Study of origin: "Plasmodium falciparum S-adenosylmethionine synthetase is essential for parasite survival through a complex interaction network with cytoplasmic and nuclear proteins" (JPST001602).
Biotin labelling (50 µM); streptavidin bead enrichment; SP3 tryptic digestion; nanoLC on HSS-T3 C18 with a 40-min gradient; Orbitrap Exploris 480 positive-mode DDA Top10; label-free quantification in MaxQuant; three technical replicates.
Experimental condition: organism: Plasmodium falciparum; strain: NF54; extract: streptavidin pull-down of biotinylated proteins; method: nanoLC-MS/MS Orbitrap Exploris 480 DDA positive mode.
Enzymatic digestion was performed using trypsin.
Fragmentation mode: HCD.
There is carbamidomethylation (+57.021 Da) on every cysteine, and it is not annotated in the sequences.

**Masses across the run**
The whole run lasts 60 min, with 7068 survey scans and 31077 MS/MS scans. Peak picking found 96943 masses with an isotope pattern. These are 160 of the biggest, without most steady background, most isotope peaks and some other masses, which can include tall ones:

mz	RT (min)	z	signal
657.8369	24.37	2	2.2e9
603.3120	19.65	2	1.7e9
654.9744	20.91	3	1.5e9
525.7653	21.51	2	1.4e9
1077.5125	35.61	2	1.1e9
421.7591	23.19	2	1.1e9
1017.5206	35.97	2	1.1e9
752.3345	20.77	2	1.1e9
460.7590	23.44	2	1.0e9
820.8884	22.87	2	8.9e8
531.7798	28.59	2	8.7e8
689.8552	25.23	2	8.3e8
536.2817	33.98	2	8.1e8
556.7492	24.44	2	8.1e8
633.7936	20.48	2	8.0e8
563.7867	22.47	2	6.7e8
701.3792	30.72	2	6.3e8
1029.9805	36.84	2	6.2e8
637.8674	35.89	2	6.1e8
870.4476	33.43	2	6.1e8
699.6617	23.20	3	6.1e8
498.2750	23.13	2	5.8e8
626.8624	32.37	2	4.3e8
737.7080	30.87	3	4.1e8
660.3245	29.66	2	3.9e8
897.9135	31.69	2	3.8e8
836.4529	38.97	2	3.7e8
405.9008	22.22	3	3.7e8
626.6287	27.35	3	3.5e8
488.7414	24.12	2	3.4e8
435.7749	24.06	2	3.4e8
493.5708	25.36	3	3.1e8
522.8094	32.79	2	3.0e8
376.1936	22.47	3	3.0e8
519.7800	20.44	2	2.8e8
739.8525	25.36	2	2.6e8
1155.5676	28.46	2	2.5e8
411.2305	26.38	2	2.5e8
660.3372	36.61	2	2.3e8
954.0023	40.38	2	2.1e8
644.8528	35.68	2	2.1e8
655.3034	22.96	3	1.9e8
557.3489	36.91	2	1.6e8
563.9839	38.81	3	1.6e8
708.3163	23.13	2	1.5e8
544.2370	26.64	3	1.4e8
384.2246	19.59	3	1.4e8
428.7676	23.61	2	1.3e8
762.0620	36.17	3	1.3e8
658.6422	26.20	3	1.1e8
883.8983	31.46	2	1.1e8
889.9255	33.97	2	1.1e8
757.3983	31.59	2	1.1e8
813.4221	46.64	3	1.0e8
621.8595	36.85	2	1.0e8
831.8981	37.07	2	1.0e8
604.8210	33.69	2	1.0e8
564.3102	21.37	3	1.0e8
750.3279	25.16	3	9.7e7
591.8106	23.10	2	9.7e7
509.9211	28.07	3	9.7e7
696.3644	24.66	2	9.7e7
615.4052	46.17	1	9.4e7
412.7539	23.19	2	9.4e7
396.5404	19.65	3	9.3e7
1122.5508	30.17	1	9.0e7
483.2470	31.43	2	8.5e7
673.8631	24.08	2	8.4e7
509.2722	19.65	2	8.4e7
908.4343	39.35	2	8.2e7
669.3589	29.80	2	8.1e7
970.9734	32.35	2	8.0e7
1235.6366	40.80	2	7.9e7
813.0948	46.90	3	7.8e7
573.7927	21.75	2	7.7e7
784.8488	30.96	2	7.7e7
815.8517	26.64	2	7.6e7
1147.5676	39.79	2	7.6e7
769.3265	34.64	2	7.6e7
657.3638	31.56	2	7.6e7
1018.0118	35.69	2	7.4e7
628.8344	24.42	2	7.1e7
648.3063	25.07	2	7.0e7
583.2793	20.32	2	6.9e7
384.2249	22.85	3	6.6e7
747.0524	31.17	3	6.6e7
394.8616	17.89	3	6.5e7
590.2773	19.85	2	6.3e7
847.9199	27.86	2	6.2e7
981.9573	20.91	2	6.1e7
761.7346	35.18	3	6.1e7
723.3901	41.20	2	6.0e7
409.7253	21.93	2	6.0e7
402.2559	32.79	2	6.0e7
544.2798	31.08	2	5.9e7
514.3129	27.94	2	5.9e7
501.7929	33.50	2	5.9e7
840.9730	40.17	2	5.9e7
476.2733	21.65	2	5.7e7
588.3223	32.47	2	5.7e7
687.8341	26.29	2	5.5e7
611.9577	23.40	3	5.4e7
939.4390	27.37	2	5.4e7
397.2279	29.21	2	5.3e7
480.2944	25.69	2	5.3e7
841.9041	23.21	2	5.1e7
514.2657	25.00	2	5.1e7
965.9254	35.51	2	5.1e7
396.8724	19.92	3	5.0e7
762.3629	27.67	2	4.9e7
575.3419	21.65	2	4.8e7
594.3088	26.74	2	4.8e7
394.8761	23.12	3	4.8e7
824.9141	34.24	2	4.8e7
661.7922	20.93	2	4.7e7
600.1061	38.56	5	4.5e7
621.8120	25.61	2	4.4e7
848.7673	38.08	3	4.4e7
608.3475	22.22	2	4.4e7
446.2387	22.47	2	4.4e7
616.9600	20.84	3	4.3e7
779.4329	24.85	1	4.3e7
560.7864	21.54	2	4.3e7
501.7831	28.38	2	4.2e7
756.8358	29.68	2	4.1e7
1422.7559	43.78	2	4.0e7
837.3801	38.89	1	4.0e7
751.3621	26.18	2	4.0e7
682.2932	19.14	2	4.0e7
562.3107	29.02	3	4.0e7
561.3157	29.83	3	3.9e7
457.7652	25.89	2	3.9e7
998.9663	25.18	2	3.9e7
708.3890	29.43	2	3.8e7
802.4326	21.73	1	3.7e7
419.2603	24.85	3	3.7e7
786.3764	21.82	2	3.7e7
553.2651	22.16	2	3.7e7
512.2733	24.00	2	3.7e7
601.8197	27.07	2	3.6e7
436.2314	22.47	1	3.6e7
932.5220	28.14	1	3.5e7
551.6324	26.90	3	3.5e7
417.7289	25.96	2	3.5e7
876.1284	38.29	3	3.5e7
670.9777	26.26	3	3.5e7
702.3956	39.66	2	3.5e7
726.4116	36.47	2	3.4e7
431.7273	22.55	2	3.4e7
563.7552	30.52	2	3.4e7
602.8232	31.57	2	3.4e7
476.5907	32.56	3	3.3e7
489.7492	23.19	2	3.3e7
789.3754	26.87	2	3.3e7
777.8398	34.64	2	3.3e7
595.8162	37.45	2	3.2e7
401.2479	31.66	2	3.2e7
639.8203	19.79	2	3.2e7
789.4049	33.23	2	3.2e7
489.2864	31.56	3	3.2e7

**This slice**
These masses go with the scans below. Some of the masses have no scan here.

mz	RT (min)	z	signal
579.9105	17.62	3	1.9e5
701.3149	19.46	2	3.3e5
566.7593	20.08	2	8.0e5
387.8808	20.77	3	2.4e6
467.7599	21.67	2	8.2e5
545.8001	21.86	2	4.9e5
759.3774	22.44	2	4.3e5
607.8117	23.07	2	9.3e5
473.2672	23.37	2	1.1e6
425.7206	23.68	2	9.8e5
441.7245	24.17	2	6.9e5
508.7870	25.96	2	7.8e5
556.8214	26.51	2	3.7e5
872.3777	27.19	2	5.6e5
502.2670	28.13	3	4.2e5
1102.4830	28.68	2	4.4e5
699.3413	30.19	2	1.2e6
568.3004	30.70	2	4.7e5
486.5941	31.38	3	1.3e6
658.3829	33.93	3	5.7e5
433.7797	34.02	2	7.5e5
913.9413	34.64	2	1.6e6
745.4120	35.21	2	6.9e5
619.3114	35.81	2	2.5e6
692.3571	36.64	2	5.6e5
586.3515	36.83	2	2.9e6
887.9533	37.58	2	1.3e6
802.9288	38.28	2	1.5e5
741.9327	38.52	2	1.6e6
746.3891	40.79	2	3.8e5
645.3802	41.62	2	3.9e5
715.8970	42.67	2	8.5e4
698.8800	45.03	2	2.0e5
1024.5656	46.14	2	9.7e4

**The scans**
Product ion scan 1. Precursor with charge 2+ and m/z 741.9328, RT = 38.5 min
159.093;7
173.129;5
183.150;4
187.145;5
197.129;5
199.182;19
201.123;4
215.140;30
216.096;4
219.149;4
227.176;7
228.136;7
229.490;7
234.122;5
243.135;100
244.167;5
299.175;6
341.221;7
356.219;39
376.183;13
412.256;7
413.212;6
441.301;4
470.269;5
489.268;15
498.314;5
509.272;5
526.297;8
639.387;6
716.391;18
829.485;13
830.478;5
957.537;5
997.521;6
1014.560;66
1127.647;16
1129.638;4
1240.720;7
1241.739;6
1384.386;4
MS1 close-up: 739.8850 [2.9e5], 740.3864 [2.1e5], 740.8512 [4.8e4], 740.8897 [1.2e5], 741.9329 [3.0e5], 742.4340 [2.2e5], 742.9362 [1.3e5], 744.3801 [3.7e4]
Best candidate: LELIGQINILNDK 99%
Ions assigned: 243.135 b2; 1014.560 y9; 356.219 b3; 215.140 a2; 199.182 int. LI-28; 716.391 y6; 1127.647 y10; 489.268 y4; 376.183 y3; 829.485 y7; 412.256 int. LIGQ; 1240.720 y11; 227.176 int. LI; 228.136 int. IN; 341.221 int. INI; 413.212 int. GQIN; 299.175 int. IGQ; 470.269 y8-18^2; 957.537 y8

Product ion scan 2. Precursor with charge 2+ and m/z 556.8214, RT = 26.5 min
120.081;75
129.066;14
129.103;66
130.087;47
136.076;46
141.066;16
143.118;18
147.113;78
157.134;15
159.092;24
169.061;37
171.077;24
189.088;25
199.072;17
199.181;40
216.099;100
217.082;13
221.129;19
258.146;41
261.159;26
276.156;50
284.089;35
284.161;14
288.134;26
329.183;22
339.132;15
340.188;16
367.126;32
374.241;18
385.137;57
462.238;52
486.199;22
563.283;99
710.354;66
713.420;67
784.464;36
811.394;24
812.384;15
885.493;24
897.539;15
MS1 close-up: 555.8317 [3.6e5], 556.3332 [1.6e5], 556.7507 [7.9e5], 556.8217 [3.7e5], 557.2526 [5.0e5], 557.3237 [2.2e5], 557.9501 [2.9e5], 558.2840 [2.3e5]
Best candidate: TNIAPIELNK 99%
Ions assigned: 216.099 b2; 147.113 y1; 713.420 y6; 129.103 y1-18; 130.087 y1-17; 784.464 y7; 261.159 y2; 329.183 b3; 374.241 y3; 199.072 b2-17; 340.188 int. PIE; 897.539 y8

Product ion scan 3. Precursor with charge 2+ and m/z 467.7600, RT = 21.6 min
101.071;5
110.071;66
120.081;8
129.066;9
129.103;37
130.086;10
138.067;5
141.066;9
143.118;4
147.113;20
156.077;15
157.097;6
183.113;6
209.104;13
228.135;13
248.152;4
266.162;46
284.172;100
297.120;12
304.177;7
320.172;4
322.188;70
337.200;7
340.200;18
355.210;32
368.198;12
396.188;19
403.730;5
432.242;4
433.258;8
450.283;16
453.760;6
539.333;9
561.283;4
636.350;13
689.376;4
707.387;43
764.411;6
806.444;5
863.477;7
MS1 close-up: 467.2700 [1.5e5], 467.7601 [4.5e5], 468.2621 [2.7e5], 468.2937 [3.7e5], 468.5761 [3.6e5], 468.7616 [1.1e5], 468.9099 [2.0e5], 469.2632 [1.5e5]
Best candidate: no peptide assigned

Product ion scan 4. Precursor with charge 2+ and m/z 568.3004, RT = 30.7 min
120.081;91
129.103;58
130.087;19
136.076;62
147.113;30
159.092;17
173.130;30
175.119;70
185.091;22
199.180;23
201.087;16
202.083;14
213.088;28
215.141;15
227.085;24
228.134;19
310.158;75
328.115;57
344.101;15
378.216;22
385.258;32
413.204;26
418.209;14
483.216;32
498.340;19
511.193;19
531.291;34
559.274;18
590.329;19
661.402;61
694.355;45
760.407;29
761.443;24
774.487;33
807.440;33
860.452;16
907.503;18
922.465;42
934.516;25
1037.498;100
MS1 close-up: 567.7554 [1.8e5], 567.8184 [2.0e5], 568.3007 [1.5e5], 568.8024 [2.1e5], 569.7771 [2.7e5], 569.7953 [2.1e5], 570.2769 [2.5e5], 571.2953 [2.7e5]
Best candidate: NSCLYIPIR 99%
Ions assigned: 175.119 y1; 136.076 immonium Y; 661.402 y5; 774.487 y6; 385.258 y3; 934.516 y7; 498.340 y4; 344.101 b3-18; 202.083 b2

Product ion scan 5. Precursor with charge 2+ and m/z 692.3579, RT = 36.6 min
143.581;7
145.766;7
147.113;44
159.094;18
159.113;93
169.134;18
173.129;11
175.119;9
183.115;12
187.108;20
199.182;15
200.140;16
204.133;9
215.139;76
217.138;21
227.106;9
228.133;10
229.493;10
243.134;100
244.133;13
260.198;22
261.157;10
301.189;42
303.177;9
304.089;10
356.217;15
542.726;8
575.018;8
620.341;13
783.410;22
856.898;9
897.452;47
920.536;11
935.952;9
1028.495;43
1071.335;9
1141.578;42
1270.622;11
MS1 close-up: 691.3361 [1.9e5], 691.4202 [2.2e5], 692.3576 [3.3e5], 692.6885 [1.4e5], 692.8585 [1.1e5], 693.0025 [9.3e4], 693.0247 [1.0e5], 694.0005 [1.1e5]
Best candidate: LELMNYCSLLK 99%
Ions assigned: 243.134 b2; 215.139 a2; 897.452 y7; 147.113 y1; 1028.495 y8; 1141.578 y9; 783.410 y6; 260.198 y2; 356.217 b3; 620.341 y5; 1270.622 y10

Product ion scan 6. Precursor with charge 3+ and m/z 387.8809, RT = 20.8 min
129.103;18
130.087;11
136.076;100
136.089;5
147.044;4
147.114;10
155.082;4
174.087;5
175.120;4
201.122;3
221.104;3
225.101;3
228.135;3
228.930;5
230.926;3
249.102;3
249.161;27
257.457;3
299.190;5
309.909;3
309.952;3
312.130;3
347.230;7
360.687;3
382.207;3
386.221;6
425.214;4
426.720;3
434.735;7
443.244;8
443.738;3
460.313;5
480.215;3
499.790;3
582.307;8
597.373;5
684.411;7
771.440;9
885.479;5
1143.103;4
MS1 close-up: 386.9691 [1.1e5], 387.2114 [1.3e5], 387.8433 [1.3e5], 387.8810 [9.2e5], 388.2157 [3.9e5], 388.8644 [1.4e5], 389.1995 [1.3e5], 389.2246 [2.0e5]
Best candidate: YINSSHLSLK 99%
Ions assigned: 136.076 immonium Y; 249.161 a2; 129.103 y1-18; 130.087 y1-17; 147.114 y1; 771.440 y7; 443.244 y8^2; 347.230 y3; 684.411 y6; 434.735 y8-17^2; 386.221 y7^2; 460.313 y4; 597.373 y5; 885.479 y8; 299.190 y5^2; 425.214 int. SSHL; 228.135 int. IN; 312.130 int. SSH; 499.790 y9^2; 382.207 precursor-17^3; 201.122 int. LS; 225.101 int. SH

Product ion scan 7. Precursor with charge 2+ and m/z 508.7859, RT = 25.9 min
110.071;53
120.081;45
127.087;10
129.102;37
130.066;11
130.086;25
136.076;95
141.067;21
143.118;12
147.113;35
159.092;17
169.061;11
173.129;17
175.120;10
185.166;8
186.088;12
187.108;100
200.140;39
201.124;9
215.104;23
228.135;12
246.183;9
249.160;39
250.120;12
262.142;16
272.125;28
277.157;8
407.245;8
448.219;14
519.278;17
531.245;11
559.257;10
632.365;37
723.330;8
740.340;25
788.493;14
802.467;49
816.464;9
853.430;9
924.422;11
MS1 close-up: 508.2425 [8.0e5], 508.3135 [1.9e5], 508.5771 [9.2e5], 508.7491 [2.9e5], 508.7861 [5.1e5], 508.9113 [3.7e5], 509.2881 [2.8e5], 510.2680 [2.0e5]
Best candidate: DVGIITGDVK 99%
Ions assigned: 187.108 a2; 802.467 y8; 632.365 y6; 129.102 y1-18; 147.113 y1; 272.125 b3; 130.086 y1-17; 215.104 b2; 519.278 y5; 246.183 y2

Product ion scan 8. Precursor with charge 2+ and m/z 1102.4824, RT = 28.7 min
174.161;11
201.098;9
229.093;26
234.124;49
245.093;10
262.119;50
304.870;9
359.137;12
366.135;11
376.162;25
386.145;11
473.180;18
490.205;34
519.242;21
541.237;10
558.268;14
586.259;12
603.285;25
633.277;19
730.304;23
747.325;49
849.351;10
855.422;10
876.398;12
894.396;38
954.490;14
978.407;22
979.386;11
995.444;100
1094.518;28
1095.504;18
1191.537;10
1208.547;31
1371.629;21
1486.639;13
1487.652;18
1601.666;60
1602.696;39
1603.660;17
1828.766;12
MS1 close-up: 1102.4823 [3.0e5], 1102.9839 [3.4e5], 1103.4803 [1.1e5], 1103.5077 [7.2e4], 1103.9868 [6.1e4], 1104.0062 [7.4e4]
Best candidate: NFNNIDDYNVTFNNNEEK 99%
Ions assigned: 995.444 y8; 1601.666 y13; 262.119 b2; 747.325 y6; 234.124 a2; 894.396 y7; 490.205 b4; 1208.547 y10; 1094.518 y9; 229.093 int. NN; 603.285 b5; 376.162 b3; 730.304 y6-17; 978.407 b8-18; 519.242 y4; 1371.629 y11; 633.277 y5; 473.180 b4-17; 1487.652 y12 iso1; 1486.639 y12; 876.398 y7-18; 1828.766 y15; 359.137 b3-17; 586.259 b5-17; 979.386 b8-17; 1191.537 y10-17; 245.093 b2-17; 201.098 int. NN-28

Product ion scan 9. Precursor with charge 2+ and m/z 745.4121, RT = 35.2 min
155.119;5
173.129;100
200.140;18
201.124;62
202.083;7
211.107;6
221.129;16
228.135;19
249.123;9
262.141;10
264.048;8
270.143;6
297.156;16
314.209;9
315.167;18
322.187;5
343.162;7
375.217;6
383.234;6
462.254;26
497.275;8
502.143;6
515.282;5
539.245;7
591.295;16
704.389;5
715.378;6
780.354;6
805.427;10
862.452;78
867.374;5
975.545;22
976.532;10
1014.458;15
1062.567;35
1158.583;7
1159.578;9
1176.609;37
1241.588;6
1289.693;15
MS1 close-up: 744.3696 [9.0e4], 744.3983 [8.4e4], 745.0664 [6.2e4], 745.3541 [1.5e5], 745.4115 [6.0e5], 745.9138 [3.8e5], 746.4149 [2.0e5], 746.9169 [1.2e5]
Best candidate: SIINSIGTIESLDK 99%
Ions assigned: 173.129 a2; 862.452 y8; 201.124 b2; 1176.609 y11; 1062.567 y10; 462.254 y4; 975.545 y9; 228.135 int. IN; 315.167 int. INS; 200.140 int. IN-28; 297.156 int. INS-18; 591.295 y5; 1289.693 y12; 805.427 y7; 262.141 y2; 1159.578 y11-17; 314.209 b3; 497.275 b5-18; 202.083 int. NS; 1158.583 y11-18; 375.217 y3; 704.389 y6; 515.282 b5

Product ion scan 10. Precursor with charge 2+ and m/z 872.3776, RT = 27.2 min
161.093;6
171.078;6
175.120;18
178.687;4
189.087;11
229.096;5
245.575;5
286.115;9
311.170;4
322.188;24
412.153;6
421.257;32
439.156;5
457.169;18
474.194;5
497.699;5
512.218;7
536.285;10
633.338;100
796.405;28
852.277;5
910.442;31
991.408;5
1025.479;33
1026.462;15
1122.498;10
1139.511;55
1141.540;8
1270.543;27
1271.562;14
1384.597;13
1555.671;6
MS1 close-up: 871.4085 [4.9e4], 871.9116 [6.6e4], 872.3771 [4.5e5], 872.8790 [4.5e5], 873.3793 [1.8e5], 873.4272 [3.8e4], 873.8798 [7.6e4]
Best candidate: STGNNMNDNYPDVFR 99%
Ions assigned: 633.338 y5; 1139.511 y9; 1025.479 y8; 421.257 y3; 910.442 y7; 796.405 y6; 1270.543 y10; 322.188 y2; 457.169 b5-17; 175.120 y1; 1384.597 y11; 189.087 b2; 1122.498 y9-17; 536.285 y4; 286.115 int. GNN; 1555.671 y13; 171.078 b2-18; 161.093 a2; 229.096 int. NN; 474.194 b5

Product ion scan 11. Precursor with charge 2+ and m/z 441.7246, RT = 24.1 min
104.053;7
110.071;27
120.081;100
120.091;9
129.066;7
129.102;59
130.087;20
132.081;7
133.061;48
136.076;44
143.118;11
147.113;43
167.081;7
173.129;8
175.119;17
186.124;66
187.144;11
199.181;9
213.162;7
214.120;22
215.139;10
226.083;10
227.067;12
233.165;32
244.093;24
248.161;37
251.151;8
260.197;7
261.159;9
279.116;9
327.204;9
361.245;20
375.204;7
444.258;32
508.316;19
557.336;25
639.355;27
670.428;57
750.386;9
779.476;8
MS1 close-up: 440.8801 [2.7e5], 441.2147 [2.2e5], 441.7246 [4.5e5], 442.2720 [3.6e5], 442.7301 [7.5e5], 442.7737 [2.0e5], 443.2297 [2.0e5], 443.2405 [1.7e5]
Best candidate: DQMFLTK 99%
Ions assigned: 120.081 immonium F; 129.102 y1-18; 147.113 y1; 248.161 y2; 639.355 y5; 244.093 b2; 130.087 y1-17; 361.245 y3; 508.316 y4; 227.067 b2-17; 226.083 b2-18; 750.386 y6-17; 104.053 immonium M; 375.204 y6-18^2

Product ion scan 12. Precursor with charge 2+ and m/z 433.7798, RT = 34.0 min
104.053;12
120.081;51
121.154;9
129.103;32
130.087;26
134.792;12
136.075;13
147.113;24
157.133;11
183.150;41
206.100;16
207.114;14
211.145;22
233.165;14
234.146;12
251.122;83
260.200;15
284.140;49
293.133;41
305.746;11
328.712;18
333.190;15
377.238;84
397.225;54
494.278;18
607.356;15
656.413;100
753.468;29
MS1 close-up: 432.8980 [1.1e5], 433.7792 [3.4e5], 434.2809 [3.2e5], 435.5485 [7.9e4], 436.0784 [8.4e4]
Best candidate: LPPWIIK 98%
Ions assigned: 656.413 y5; 377.238 y6^2; 397.225 int. PWI; 284.140 int. PW; 183.150 a2; 129.103 y1-18; 753.468 y6; 130.087 y1-17; 147.113 y1; 211.145 b2; 328.712 y5^2; 494.278 b4; 607.356 b5; 260.200 y2

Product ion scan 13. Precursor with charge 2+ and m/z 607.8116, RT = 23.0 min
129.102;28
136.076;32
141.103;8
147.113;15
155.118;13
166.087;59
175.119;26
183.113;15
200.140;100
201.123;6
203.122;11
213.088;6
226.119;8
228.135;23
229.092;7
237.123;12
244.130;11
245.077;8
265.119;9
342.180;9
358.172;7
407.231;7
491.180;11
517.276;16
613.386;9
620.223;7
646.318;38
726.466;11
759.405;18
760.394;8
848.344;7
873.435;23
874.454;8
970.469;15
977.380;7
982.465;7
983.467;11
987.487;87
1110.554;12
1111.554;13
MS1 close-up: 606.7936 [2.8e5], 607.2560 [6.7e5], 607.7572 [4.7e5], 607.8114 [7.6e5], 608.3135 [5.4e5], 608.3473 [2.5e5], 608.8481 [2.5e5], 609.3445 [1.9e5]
Best candidate: NINNIENLDR 99%
Ions assigned: 200.140 a2; 987.487 y8; 646.318 y5; 175.119 y1; 228.135 b2; 873.435 y7; 759.405 y6; 517.276 y4; 970.469 y8-17; 342.180 b3; 229.092 int. NN

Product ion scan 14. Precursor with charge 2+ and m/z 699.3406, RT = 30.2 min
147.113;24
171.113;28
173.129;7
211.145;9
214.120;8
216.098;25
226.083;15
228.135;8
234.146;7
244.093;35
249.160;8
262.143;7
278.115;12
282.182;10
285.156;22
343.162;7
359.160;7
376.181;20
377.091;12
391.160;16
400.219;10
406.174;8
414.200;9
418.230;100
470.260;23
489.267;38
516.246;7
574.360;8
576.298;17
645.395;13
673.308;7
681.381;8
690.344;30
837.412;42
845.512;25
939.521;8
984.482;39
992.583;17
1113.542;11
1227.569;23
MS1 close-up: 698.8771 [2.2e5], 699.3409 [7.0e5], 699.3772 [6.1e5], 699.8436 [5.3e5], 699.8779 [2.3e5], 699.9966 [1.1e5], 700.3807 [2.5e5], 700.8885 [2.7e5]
Best candidate: AVNEFFNSLNDK 99%
Ions assigned: 837.412 y7; 984.482 y8; 489.267 y4; 244.093 int. NE; 690.344 y6; 171.113 b2; 216.098 int. NE-28; 147.113 y1; 1227.569 y10; 285.156 b3; 376.181 y3; 576.298 y5; 391.160 int. NEF; 226.083 int. NE-18; 414.200 b4; 214.120 int. VN; 228.135 int. LN; 262.143 y2; 343.162 int. VNE; 359.160 y3-17; 673.308 y6-17
Likely interfering peptide: YNQFSLATQVVK, charge 2, m/z 699.38; its peaks: 278.115 b2; 406.174 b3; 574.360 y5; 645.395 y6; 845.512 y8; 992.583 y9

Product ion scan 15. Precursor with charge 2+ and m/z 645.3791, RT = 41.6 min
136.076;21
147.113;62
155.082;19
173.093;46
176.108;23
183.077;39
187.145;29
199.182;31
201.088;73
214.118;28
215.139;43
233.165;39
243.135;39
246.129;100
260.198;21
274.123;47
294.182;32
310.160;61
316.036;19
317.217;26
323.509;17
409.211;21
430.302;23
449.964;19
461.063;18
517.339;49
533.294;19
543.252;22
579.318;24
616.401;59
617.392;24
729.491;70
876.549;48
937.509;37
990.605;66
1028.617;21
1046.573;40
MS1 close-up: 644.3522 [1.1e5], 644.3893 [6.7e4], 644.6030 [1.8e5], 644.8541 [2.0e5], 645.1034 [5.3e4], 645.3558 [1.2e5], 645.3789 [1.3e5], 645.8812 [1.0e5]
Best candidate: EAVNFLVSLGLK 99%
Ions assigned: 201.088 b2; 729.491 y7; 990.605 y9; 147.113 y1; 616.401 y6; 517.339 y5; 876.549 y8; 173.093 a2; 183.077 b2-18; 214.118 int. VN; 317.217 y3; 430.302 y4; 543.252 b5-18; 260.198 y2

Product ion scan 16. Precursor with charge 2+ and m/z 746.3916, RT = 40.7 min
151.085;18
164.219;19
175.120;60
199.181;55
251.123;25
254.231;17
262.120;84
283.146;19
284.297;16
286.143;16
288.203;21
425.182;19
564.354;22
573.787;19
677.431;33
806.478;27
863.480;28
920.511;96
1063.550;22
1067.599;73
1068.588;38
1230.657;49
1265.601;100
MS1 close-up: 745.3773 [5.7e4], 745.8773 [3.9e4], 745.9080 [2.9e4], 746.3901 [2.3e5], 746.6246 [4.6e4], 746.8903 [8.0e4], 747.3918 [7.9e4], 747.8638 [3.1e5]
Best candidate: FNYFNELYLIR 99%
Ions assigned: 920.511 y7; 262.120 b2; 1067.599 y8; 175.120 y1; 1230.657 y9; 677.431 y5; 806.478 y6; 564.354 y4; 288.203 y2; 425.182 b3

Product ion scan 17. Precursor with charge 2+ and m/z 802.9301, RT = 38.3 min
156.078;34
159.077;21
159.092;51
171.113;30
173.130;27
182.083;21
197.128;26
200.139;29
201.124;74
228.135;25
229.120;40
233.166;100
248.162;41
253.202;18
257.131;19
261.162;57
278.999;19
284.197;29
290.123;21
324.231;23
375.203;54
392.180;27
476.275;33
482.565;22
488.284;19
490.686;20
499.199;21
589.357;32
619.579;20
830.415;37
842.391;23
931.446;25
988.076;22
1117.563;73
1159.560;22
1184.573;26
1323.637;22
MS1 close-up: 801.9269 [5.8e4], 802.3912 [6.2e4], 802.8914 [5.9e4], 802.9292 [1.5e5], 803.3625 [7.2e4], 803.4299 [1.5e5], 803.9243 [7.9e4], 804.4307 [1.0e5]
Best candidate: FLNINNNWIDITK 99%
Ions assigned: 233.166 a2; 201.124 int. ID-28; 1117.563 y9; 261.162 b2; 375.203 b3; 159.092 immonium W; 248.162 y2; 229.120 int. ID; 830.415 b7; 476.275 y4; 589.357 y5; 200.139 int. LN-28; 228.135 int. LN; 488.284 b4

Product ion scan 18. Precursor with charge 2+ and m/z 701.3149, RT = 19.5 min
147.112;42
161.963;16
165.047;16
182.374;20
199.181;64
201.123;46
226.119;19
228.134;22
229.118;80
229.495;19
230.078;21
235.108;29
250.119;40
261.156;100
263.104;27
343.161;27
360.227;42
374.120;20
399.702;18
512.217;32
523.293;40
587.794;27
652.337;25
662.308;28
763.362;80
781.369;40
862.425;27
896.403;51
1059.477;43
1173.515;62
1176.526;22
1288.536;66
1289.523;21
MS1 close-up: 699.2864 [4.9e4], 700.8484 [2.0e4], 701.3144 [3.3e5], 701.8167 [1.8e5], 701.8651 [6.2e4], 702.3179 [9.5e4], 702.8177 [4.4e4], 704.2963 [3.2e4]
Best candidate: IDNYDEEYVNK 99%
Ions assigned: 261.156 y2; 763.362 y6-18; 229.118 b2; 1288.536 y10; 1173.515 y9; 896.403 y7; 201.123 a2; 1059.477 y8; 147.112 y1; 360.227 y3; 781.369 y6; 523.293 y4; 343.161 b3; 652.337 y5; 230.078 int. DN; 374.120 int. DEE

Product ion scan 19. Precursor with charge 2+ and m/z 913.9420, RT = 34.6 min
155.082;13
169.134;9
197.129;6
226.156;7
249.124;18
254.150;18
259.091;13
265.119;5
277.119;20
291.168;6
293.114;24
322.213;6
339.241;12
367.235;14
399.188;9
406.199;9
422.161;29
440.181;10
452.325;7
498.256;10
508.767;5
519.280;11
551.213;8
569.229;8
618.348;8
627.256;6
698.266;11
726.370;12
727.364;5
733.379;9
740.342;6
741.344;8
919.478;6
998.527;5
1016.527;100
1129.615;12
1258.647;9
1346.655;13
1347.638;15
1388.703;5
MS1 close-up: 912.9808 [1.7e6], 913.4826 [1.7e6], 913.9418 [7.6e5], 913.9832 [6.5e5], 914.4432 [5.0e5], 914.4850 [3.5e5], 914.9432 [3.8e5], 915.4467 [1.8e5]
Best candidate: EFYEEIPSVDVIDGSK 99%
Ions assigned: 1016.527 y10; 293.114 int. YE; 277.119 b2; 249.124 a2; 1129.615 y11; 698.266 b5; 519.280 y5; 440.181 b3; 498.256 int. PSVDV; 406.199 y4; 399.188 int. PSVD; 733.379 y7; 1258.647 y12; 569.229 b4; 551.213 b4-18; 618.348 y6; 919.478 y9; 291.168 y3; 508.767 y10^2; 265.119 int. YE-28; 998.527 y10-18

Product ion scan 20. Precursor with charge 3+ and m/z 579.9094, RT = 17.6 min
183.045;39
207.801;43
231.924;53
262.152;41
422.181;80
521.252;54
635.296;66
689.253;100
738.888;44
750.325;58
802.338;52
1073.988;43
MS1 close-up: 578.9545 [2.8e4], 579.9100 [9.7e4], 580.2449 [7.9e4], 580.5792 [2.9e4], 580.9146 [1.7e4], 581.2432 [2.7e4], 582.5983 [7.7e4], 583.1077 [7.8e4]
Best candidate: YDHSDALGEDNVCSR 99%
Ions assigned: 689.253 b6; 422.181 y3; 635.296 y5; 750.325 y6; 521.252 y4; 802.338 b7; 262.152 y2

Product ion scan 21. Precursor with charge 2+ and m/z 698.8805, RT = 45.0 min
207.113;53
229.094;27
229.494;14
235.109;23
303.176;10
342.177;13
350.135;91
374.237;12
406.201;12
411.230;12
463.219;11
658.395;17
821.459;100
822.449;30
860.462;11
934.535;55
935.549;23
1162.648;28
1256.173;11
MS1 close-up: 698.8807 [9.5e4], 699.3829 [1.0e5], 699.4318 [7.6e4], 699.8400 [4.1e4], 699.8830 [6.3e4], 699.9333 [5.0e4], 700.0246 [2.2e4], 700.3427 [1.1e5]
Best candidate: SFDLLYELIQR 99%
Ions assigned: 821.459 y6; 350.135 b3; 934.535 y7; 207.113 a2; 1162.648 y9; 235.109 b2; 658.395 y5; 406.201 int. LYE; 411.230 y6^2; 463.219 b4; 303.176 y2

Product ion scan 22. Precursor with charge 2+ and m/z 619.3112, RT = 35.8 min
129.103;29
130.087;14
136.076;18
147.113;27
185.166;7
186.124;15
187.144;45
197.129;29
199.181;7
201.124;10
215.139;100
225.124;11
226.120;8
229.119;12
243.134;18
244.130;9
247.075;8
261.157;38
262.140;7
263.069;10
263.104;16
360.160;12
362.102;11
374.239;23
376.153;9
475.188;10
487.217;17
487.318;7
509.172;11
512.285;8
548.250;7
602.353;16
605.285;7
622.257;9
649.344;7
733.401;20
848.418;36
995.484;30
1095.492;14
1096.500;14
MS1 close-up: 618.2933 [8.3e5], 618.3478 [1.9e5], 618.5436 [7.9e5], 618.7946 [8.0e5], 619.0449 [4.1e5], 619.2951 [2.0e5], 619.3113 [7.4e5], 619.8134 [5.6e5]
Best candidate: ELFDMDIINK 99%
Ions assigned: 215.139 a2; 261.157 y2; 848.418 y7; 995.484 y8; 129.103 y1-18; 147.113 y1; 374.239 y3; 733.401 y6; 243.134 b2; 487.217 b4-18; 602.353 y5; 263.104 int. FD; 130.087 y1-17; 360.160 int. MDI; 225.124 b2-18; 509.172 int. FDMD; 362.102 int. DMD; 475.188 int. DMDI; 244.130 y2-17; 247.075 int. DM; 487.318 y4
Likely interfering peptide: IDM(ox)IDESEVLTIADEMHHIDK, charge 4, m/z 618.29; its peaks: 229.119 b2; 262.140 y2; 376.153 b3; 512.285 y4; 649.344 y5; 1095.492 y9

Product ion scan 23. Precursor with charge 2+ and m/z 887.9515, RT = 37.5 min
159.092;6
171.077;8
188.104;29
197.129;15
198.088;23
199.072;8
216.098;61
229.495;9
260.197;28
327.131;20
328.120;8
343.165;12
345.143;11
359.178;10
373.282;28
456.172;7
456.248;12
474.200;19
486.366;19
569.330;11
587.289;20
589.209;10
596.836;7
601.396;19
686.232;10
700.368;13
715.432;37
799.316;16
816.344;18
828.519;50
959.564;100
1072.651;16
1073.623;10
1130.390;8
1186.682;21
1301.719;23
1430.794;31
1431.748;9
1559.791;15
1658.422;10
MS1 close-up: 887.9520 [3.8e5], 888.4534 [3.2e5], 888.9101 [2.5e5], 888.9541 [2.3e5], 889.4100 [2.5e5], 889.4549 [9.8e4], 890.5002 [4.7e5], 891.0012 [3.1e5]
Best candidate: NTEEDNIMLNDIILK 99%
Ions assigned: 959.564 y8; 216.098 b2; 828.519 y7; 715.432 y6; 188.104 a2; 260.197 y2; 373.282 y3; 1301.719 y11; 198.088 b2-18; 1186.682 y10; 327.131 b3-18; 486.366 y4; 601.396 y5; 474.200 int. DNIM; 816.344 b7; 1072.651 y9; 799.316 b7-17; 1559.791 y13; 456.248 int. LNDI; 345.143 b3; 589.209 b5; 359.178 int. NIM; 686.232 b6-17; 199.072 b2-17; 328.120 b3-17; 456.172 b4-18

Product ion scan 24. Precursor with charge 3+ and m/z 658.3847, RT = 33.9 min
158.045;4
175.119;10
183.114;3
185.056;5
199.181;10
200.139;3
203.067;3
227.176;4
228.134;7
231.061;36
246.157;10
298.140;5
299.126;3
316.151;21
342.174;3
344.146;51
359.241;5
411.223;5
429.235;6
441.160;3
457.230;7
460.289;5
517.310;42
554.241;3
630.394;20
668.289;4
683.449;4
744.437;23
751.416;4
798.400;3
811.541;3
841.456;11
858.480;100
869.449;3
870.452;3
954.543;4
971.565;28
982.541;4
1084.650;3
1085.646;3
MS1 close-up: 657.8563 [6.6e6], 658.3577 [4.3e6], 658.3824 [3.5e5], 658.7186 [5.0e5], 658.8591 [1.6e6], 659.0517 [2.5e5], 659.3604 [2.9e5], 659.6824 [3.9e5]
Best candidate: LNTYESIELVKPVVLQK 60%
Ions assigned: 228.134 b2; 683.449 y6; 200.139 a2; 811.541 y7

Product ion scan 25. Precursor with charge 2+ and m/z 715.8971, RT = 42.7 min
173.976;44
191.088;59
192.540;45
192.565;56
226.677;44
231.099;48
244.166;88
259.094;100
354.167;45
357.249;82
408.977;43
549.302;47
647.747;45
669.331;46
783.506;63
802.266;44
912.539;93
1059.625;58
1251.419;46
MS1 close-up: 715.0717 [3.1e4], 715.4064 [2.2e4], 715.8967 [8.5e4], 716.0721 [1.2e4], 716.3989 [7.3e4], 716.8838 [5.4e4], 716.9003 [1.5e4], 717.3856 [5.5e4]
Best candidate: EELFELAIELPK 99%
Ions assigned: 259.094 b2; 912.539 y8; 244.166 y2; 357.249 y3; 783.506 y7; 1059.625 y9; 231.099 a2; 354.167 b3-18

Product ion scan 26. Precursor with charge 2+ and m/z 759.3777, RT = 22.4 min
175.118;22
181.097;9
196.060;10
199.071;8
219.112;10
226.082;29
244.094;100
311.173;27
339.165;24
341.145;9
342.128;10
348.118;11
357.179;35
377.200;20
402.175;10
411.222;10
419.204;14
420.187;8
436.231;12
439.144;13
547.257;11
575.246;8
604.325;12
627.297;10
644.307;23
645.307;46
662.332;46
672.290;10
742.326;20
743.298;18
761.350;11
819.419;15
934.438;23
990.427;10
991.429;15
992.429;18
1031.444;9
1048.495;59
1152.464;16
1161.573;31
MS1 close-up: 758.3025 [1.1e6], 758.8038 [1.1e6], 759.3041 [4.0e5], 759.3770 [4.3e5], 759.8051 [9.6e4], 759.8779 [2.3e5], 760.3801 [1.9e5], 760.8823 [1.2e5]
Best candidate: ENIINDSQNITEK 99%
Ions assigned: 244.094 b2; 1048.495 y9; 357.179 b3; 1161.573 y10; 226.082 b2-18; 339.165 b3-18; 934.438 y8; 377.200 y3; 819.419 y7; 604.325 y5; 1031.444 y9-17

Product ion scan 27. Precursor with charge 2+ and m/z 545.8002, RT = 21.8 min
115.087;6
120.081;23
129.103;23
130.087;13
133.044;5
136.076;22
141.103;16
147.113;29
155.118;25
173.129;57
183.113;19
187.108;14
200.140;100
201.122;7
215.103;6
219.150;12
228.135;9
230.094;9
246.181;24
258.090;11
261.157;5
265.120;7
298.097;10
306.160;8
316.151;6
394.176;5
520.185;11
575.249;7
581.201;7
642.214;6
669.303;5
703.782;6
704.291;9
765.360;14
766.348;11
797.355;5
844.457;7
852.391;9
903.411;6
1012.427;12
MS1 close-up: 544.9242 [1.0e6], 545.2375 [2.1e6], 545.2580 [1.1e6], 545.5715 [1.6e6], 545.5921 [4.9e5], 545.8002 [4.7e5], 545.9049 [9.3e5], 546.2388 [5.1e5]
Best candidate: VFNQEVLNK 90%
Ions assigned: 147.113 y1; 120.081 immonium F; 129.103 y1-18; 130.087 y1-17; 219.150 a2; 844.457 y7; 261.157 y2

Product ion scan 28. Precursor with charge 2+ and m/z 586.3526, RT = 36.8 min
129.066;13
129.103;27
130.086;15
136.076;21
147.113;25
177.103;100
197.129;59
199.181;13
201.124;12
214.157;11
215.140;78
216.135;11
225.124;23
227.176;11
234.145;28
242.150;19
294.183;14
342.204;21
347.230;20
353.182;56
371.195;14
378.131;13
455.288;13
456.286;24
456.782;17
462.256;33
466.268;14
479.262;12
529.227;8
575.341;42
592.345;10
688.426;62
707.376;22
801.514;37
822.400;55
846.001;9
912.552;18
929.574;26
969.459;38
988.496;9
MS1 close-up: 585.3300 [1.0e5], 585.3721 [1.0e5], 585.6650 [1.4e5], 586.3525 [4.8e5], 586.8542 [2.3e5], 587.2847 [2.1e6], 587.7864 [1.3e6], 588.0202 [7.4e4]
Best candidate: EIQILLDISK 99%
Ions assigned: 215.140 a2; 688.426 y6; 353.182 b3-18; 575.341 y5; 801.514 y7; 462.256 y4; 234.145 y2; 129.103 y1-18; 929.574 y8; 147.113 y1; 456.286 y8-18^2; 225.124 b2-18; 342.204 int. LLD; 347.230 y3; 242.150 int. IQ; 912.552 y8-17; 456.782 y8-17^2; 130.086 y1-17; 371.195 b3; 466.268 b4-18; 199.181 int. IL-28; 455.288 int. ILLD; 201.124 int. IS; 214.157 int. IQ-28; 227.176 int. IL; 216.135 y2-18
Likely interfering peptide: GFFDDINAFK, charge 2, m/z 587.28; its peaks: 294.183 y2; 479.262 y4; 592.345 y5; 707.376 y6; 822.400 y7

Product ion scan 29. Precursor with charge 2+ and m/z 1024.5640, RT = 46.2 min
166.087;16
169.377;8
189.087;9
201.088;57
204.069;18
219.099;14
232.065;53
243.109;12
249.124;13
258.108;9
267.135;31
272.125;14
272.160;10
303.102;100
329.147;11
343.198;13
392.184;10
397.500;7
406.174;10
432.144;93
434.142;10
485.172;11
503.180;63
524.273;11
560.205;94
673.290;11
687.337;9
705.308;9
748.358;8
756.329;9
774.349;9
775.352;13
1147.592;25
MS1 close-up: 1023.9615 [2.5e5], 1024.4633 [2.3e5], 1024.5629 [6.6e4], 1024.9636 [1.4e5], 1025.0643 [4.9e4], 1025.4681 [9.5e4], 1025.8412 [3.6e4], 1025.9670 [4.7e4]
Best candidate: not identified

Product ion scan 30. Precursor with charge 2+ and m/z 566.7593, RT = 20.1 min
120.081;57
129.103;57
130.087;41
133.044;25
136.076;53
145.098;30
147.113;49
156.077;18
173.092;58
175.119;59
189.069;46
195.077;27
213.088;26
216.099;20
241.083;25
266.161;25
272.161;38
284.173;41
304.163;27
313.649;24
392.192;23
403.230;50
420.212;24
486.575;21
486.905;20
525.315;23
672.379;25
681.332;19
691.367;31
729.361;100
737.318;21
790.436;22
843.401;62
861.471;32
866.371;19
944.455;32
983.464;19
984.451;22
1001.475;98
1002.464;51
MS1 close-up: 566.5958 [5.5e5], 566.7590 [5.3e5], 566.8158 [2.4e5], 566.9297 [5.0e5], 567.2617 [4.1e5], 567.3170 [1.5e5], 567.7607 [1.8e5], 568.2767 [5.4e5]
Best candidate: MGTNYYVER 99%
Ions assigned: 729.361 y5; 1001.475 y8; 843.401 y6; 175.119 y1; 136.076 immonium Y; 403.230 y3; 189.069 b2; 944.455 y7; 304.163 y2; 984.451 y8-17; 983.464 y8-18

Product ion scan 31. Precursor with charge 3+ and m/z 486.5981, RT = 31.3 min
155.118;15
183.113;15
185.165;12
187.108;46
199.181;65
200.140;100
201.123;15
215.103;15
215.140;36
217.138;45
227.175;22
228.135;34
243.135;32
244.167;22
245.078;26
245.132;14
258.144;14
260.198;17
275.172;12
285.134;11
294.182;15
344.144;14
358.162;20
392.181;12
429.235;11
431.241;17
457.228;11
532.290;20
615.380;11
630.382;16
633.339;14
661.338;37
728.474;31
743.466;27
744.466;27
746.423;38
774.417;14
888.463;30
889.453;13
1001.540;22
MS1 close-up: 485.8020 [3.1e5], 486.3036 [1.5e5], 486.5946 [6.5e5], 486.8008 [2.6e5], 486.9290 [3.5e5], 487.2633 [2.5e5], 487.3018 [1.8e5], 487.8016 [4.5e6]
Best candidate: IEDVLNIETHFK 90%
Ions assigned: 661.338 y5; 215.140 a2; 243.135 b2; 888.463 y7; 1001.540 y8; 358.162 b3; 532.290 y4; 431.241 y3; 294.182 y2; 774.417 y6; 344.144 int. EDV; 429.235 a4; 457.228 b4

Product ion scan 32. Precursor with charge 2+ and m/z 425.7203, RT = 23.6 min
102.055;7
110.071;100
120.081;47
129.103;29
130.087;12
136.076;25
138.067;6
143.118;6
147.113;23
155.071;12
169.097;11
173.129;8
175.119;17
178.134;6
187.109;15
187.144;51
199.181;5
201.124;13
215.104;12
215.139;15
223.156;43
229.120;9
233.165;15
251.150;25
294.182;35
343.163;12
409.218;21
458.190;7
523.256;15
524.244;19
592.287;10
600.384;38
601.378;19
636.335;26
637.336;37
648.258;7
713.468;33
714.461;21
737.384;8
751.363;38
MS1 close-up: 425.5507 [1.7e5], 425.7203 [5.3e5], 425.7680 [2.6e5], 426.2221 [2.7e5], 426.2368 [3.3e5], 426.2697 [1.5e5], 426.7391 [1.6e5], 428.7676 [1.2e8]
Best candidate: VDINDFK 99%
Ions assigned: 120.081 immonium F; 751.363 y6; 294.182 y2; 129.103 y1-18; 636.335 y5; 147.113 y1; 187.109 a2; 523.256 y4; 130.087 y1-17; 343.163 int. DIN; 215.104 b2; 458.190 int. DIND

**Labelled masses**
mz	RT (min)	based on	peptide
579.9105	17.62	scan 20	YDHSDALGEDNVCSR
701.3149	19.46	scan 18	IDNYDEEYVNK
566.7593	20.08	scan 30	MGTNYYVER
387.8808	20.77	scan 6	YINSSHLSLK
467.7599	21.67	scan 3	unassigned
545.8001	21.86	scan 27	VFNQEVLNK
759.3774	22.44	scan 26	ENIINDSQNITEK
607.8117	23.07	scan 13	NINNIENLDR
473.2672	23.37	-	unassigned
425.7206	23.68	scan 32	VDINDFK
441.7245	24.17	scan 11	DQMFLTK
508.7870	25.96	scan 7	DVGIITGDVK
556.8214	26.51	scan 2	TNIAPIELNK
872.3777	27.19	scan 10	STGNNMNDNYPDVFR
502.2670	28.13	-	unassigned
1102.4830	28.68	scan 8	NFNNIDDYNVTFNNNEEK
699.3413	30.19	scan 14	AVNEFFNSLNDK
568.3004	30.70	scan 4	NSCLYIPIR
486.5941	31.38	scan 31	IEDVLNIETHFK
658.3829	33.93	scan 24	LNTYESIELVKPVVLQK (uncertain)
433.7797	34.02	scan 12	LPPWIIK
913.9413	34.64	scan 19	EFYEEIPSVDVIDGSK
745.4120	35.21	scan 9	SIINSIGTIESLDK
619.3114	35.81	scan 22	ELFDMDIINK
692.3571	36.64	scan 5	LELMNYCSLLK
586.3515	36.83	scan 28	EIQILLDISK
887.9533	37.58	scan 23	NTEEDNIMLNDIILK
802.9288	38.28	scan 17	FLNINNNWIDITK
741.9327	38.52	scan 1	LELIGQINILNDK
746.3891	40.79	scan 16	FNYFNELYLIR
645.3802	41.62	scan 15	EAVNFLVSLGLK
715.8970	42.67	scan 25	EELFELAIELPK
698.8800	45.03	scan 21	SFDLLYELIQR
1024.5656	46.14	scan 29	unassigned